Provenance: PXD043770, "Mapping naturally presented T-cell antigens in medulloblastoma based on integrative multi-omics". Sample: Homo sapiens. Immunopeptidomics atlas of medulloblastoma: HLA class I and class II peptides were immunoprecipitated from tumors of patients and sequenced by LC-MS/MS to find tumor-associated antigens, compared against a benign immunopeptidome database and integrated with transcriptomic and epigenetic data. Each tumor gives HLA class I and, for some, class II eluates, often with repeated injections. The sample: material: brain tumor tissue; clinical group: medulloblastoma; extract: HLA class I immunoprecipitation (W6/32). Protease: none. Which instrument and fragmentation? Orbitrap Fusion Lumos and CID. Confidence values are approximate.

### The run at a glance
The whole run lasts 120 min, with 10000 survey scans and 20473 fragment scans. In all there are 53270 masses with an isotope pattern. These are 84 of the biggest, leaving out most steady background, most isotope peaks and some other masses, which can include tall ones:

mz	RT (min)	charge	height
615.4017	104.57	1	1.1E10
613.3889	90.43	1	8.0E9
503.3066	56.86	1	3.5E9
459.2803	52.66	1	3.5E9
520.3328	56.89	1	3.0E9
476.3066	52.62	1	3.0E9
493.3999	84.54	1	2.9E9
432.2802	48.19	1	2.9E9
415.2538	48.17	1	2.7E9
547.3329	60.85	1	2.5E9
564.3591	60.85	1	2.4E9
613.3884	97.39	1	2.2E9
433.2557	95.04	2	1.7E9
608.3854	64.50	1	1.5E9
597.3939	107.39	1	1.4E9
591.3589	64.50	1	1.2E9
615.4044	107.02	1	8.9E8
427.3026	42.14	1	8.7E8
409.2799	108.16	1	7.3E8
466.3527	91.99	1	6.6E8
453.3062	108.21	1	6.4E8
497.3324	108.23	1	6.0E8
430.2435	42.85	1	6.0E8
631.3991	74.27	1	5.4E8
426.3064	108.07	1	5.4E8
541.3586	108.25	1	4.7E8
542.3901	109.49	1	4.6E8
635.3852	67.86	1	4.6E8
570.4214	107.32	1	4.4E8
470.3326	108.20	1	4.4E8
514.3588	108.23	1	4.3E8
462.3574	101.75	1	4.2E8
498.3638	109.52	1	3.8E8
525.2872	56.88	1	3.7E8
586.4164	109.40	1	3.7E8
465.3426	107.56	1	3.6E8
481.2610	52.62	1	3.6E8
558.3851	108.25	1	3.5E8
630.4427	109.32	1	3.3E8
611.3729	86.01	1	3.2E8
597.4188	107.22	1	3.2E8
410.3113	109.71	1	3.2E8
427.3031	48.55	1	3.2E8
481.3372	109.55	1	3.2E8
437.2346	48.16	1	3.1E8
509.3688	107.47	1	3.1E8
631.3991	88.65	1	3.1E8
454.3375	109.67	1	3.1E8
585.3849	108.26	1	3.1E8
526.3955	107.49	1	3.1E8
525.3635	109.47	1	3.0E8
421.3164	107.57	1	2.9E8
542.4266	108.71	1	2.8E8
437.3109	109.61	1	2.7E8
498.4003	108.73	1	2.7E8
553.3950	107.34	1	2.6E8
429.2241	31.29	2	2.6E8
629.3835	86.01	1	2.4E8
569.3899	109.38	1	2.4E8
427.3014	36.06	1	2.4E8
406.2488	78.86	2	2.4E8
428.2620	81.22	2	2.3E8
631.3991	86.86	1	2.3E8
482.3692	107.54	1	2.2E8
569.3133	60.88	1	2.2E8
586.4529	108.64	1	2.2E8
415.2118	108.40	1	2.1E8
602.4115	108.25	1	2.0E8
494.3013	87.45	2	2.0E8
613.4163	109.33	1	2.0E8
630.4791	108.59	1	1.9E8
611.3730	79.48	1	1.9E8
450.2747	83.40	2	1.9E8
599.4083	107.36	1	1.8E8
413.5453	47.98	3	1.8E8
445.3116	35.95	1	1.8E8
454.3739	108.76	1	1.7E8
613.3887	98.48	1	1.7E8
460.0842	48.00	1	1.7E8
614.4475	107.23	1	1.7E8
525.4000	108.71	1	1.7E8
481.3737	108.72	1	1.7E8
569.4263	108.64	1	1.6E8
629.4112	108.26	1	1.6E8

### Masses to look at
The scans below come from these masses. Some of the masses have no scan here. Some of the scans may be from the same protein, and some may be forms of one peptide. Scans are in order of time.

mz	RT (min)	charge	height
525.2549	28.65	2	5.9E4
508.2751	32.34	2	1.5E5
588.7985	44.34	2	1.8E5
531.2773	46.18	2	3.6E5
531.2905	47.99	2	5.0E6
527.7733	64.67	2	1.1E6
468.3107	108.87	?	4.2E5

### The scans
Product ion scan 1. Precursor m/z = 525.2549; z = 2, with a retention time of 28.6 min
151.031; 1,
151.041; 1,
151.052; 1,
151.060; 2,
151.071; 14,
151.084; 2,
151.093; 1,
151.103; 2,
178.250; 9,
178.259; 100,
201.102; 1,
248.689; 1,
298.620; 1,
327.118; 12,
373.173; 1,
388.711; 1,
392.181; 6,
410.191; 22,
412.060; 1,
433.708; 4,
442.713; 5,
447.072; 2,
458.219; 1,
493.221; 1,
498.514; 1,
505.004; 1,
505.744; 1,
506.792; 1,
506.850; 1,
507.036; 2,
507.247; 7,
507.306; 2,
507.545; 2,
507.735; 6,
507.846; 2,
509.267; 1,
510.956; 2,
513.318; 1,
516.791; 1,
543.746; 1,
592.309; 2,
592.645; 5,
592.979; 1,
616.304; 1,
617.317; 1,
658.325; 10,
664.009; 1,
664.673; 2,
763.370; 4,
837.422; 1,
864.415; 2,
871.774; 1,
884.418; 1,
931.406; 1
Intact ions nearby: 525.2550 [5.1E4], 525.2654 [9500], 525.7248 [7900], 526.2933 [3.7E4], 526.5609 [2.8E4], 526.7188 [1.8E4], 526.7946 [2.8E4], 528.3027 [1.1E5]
Proposed peptides:
- GQTNRTPEF	high
Source protein: Elongation factor 1-gamma (EEF1G, P26641)
Assigned peaks:
m/z 392.181: y3+
m/z 433.708: b8-H2O++
m/z 442.713: b8++
m/z 658.325: b6+
m/z 763.370: y6+
m/z 864.415: y7+
m/z 884.418: b8+

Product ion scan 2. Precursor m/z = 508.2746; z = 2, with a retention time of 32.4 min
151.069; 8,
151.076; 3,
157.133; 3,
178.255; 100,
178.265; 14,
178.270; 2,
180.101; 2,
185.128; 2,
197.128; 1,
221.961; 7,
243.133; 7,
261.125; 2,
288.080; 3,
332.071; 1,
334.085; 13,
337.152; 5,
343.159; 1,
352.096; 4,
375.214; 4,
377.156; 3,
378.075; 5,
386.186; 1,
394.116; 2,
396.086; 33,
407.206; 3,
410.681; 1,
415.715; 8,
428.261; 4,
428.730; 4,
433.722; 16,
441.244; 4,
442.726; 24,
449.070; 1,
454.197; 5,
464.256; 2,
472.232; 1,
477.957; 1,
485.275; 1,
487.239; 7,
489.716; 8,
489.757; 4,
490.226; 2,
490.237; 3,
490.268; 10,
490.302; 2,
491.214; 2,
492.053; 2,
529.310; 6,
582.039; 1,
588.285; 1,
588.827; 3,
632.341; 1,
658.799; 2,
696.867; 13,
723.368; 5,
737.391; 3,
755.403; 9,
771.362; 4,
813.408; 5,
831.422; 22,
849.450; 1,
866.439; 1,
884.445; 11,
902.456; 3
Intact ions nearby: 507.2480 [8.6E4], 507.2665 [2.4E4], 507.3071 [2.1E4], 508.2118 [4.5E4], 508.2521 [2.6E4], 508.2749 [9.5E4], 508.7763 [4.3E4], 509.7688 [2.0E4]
Proposed peptides:
- IASRTPEEL	moderate
- LASRTPEEI	very low
These differ only by I and L, which have the same mass.
Source protein: Annexin A5 (ANXA5, P08758) (or a close relative)
Assigned peaks, assuming the first:
m/z 157.133: a2+
m/z 185.128: b2+
m/z 243.133: y2-H2O+
m/z 407.206: y7-H2O++
m/z 428.261: b4+
m/z 433.722: b8-H2O++
m/z 442.726: b8++
m/z 487.239: y4+
m/z 529.310: b5+
m/z 588.285: y5+
m/z 737.391: b7-H2O+
m/z 755.403: b7+
m/z 813.408: y7-H2O+
m/z 831.422: y7+
m/z 866.439: b8-H2O+
m/z 884.445: b8+
m/z 902.456: y8+

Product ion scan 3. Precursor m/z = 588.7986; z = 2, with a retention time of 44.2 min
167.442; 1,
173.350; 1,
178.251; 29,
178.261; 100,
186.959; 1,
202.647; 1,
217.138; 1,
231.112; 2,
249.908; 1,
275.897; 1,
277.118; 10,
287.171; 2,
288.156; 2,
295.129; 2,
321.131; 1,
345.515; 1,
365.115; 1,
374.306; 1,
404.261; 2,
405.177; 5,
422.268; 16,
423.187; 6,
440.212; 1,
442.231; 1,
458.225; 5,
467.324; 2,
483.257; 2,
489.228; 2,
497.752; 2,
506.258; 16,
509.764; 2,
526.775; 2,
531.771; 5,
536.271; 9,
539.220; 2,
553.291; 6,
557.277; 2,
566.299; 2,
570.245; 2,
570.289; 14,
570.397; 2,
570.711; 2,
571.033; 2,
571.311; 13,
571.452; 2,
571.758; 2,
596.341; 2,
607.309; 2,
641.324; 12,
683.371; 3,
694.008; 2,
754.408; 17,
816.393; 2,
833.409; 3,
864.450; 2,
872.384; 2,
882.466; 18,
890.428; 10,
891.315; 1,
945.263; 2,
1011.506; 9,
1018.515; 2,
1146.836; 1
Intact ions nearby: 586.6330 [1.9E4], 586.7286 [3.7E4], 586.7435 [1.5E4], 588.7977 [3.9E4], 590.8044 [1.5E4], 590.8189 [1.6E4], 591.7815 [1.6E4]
Proposed peptides:
- ASKGPEALQEF	very high
Source protein: Transcriptional regulator QRICH1 (QRICH1, Q2TAL8)
Assigned peaks:
m/z 277.118: y2-H2O+
m/z 287.171: b3+
m/z 295.129: y2+
m/z 405.177: y3-H2O+
m/z 423.187: y3+
m/z 442.231: internal EALQ
m/z 506.258: b10++
m/z 509.764: y9++
m/z 536.271: y4+
m/z 570.289: b6+
m/z 607.309: y5+
m/z 641.324: b7+
m/z 754.408: b8+
m/z 833.409: y7+
m/z 864.450: b9-H2O+
m/z 882.466: b9+
m/z 890.428: y8+
m/z 1011.506: b10+
m/z 1018.515: y9+

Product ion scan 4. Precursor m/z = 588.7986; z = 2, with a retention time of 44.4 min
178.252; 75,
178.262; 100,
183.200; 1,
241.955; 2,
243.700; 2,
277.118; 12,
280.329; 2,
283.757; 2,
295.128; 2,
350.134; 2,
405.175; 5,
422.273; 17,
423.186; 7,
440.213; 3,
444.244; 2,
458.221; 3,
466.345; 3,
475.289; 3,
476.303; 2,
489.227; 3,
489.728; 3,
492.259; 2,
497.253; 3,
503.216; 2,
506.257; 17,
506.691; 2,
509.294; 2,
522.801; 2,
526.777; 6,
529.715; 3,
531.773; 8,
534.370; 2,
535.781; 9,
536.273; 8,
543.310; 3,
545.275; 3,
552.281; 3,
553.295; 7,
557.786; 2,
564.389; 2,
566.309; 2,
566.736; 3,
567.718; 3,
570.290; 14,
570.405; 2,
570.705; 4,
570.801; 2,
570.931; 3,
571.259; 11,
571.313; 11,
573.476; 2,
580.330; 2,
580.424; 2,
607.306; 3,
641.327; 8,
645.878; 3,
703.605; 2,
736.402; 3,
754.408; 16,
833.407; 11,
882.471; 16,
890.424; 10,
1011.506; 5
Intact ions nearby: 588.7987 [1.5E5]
Same precursor as scan 3 and at about the same time. Recurring here: scan 3's b10+, b10++, y2+, y3+, y4+, y5+, y7+ and y8+.
Proposed peptides:
- ASKGPEALQEF	very high
Source protein: Transcriptional regulator QRICH1 (QRICH1, Q2TAL8)
Assigned peaks:
m/z 277.118: y2-H2O+
m/z 295.128: y2+
m/z 405.175: y3-H2O+
m/z 423.186: y3+
m/z 497.253: b10-H2O++
m/z 506.257: b10++
m/z 536.273: y4+
m/z 552.281: b6-H2O+
m/z 570.290: b6+
m/z 607.306: y5+
m/z 641.327: b7+
m/z 736.402: b8-H2O+
m/z 754.408: b8+
m/z 833.407: y7+
m/z 882.471: b9+
m/z 890.424: y8+
m/z 1011.506: b10+

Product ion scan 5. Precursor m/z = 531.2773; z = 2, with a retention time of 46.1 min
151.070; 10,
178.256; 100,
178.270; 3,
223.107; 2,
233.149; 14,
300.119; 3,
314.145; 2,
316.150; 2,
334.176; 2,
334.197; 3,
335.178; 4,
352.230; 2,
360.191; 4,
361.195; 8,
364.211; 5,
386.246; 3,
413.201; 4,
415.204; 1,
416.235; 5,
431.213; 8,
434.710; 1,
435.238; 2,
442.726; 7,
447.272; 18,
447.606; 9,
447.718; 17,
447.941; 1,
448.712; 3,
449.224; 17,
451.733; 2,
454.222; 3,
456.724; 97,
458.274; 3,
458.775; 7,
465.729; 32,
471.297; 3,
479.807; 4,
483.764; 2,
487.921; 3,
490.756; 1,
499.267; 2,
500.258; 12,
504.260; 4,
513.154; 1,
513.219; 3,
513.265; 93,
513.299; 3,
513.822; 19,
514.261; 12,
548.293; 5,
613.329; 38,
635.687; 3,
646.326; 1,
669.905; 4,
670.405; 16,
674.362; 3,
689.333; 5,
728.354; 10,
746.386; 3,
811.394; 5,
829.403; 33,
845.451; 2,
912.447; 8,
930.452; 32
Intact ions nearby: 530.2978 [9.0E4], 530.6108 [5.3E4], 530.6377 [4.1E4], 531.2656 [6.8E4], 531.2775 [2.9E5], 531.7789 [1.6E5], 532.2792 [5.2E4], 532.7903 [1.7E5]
Proposed peptides:
- RDLEVDTTL	very high
Source protein: Collagen alpha-1(I) chain (COL1A1, P02452)
Assigned peaks:
m/z 233.149: y2+
m/z 316.150: internal VDT
m/z 334.197: y3+
m/z 415.204: b7++
m/z 431.213: y4-H2O+
m/z 449.224: y4+
m/z 456.724: b8-H2O++
m/z 465.729: b8++
m/z 514.261: b4+
m/z 548.293: y5+
m/z 613.329: b5+
m/z 728.354: b6+
m/z 811.394: b7-H2O+
m/z 829.403: b7+
m/z 912.447: b8-H2O+
m/z 930.452: b8+

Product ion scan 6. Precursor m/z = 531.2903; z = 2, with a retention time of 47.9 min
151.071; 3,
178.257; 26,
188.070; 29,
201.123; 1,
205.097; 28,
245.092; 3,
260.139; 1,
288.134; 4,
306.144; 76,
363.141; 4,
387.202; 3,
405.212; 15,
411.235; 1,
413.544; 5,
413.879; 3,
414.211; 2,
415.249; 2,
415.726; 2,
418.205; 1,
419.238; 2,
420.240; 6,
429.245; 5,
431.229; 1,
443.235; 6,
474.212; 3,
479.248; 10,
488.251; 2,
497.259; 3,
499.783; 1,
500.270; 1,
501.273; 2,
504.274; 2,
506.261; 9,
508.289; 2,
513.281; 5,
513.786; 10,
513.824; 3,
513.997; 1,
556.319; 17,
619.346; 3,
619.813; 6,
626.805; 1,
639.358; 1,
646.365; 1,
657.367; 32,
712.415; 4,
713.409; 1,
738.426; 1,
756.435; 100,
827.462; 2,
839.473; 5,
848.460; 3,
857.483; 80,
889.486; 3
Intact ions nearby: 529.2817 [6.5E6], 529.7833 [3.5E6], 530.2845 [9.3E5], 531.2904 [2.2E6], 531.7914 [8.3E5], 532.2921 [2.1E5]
Proposed peptides:
- ATNRITVTW	very high
Source protein: E3 SUMO-protein ligase PIAS4 (PIAS4, Q8N2W9)
Assigned peaks:
m/z 201.123: internal TV
m/z 205.097: y1+
m/z 288.134: y2-H2O+
m/z 306.144: y2+
m/z 387.202: y3-H2O+
m/z 405.212: y3+
m/z 420.240: b8-H2O++
m/z 429.245: b8++
m/z 443.235: b4+
m/z 488.251: y4-H2O+
m/z 506.261: y4+
m/z 556.319: b5+
m/z 619.346: y5+
m/z 639.358: b6-H2O+
m/z 657.367: b6+
m/z 738.426: b7-H2O+
m/z 756.435: b7+
m/z 839.473: b8-H2O+
m/z 857.483: b8+
m/z 889.486: y7+

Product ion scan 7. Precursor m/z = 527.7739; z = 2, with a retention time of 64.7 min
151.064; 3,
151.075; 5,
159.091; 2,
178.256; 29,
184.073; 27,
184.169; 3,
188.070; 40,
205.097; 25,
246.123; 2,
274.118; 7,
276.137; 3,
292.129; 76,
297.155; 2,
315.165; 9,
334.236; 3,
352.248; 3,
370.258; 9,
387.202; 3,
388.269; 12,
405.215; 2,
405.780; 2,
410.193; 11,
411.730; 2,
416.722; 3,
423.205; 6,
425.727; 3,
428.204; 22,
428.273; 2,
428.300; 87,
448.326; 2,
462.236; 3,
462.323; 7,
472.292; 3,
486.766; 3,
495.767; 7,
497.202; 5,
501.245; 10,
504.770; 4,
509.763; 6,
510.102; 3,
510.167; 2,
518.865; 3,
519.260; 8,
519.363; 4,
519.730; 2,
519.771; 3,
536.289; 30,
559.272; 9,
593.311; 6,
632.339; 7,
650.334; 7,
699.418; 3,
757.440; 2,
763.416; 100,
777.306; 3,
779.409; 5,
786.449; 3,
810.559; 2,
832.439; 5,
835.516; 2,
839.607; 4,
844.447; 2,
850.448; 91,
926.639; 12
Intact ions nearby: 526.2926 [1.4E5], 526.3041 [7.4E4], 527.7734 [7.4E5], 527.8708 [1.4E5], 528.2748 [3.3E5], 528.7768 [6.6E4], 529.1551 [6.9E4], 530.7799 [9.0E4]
Proposed peptides:
- KM[Oxidation]FIGGLSW	very high
Source protein: Heterogeneous nuclear ribonucleoprotein D0 (HNRNPD, Q14103) (or a close relative)
Assigned peaks:
m/z 159.091: W immonium
m/z 205.097: y1+
m/z 274.118: y2-H2O+
m/z 276.137: b2+
m/z 292.129: y2+
m/z 315.165: internal GGLS
m/z 387.202: y3-H2O+
m/z 405.215: y3+
m/z 416.722: b8-H2O++
m/z 423.205: b3+
m/z 425.727: b8++
m/z 462.236: y4+
m/z 472.292: b4-CH4SO+
m/z 501.245: y5-H2O+
m/z 519.260: y5+
m/z 536.289: b4+
m/z 593.311: b5+
m/z 632.339: y6+
m/z 650.334: b6+
m/z 699.418: b7-CH4SO+
m/z 763.416: b7+
m/z 779.409: y7+
m/z 786.449: b8-CH4SO+
m/z 832.439: b8-H2O+
m/z 850.448: b8+

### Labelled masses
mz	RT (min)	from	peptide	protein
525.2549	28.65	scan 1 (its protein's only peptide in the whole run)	GQTNRTPEF	EEF1G (rests on one peptide)
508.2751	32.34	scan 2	IASRTPEEL (I or L uncertain)	ANXA5 (or a close relative)
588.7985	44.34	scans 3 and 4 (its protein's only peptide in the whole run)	ASKGPEALQEF	QRICH1 (rests on one peptide)
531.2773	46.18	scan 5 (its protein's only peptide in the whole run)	RDLEVDTTL	COL1A1 (rests on one peptide)
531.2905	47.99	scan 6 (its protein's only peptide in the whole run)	ATNRITVTW	PIAS4 (rests on one peptide)
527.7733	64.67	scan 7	KM[Oxidation]FIGGLSW	HNRNPD (or a close relative)
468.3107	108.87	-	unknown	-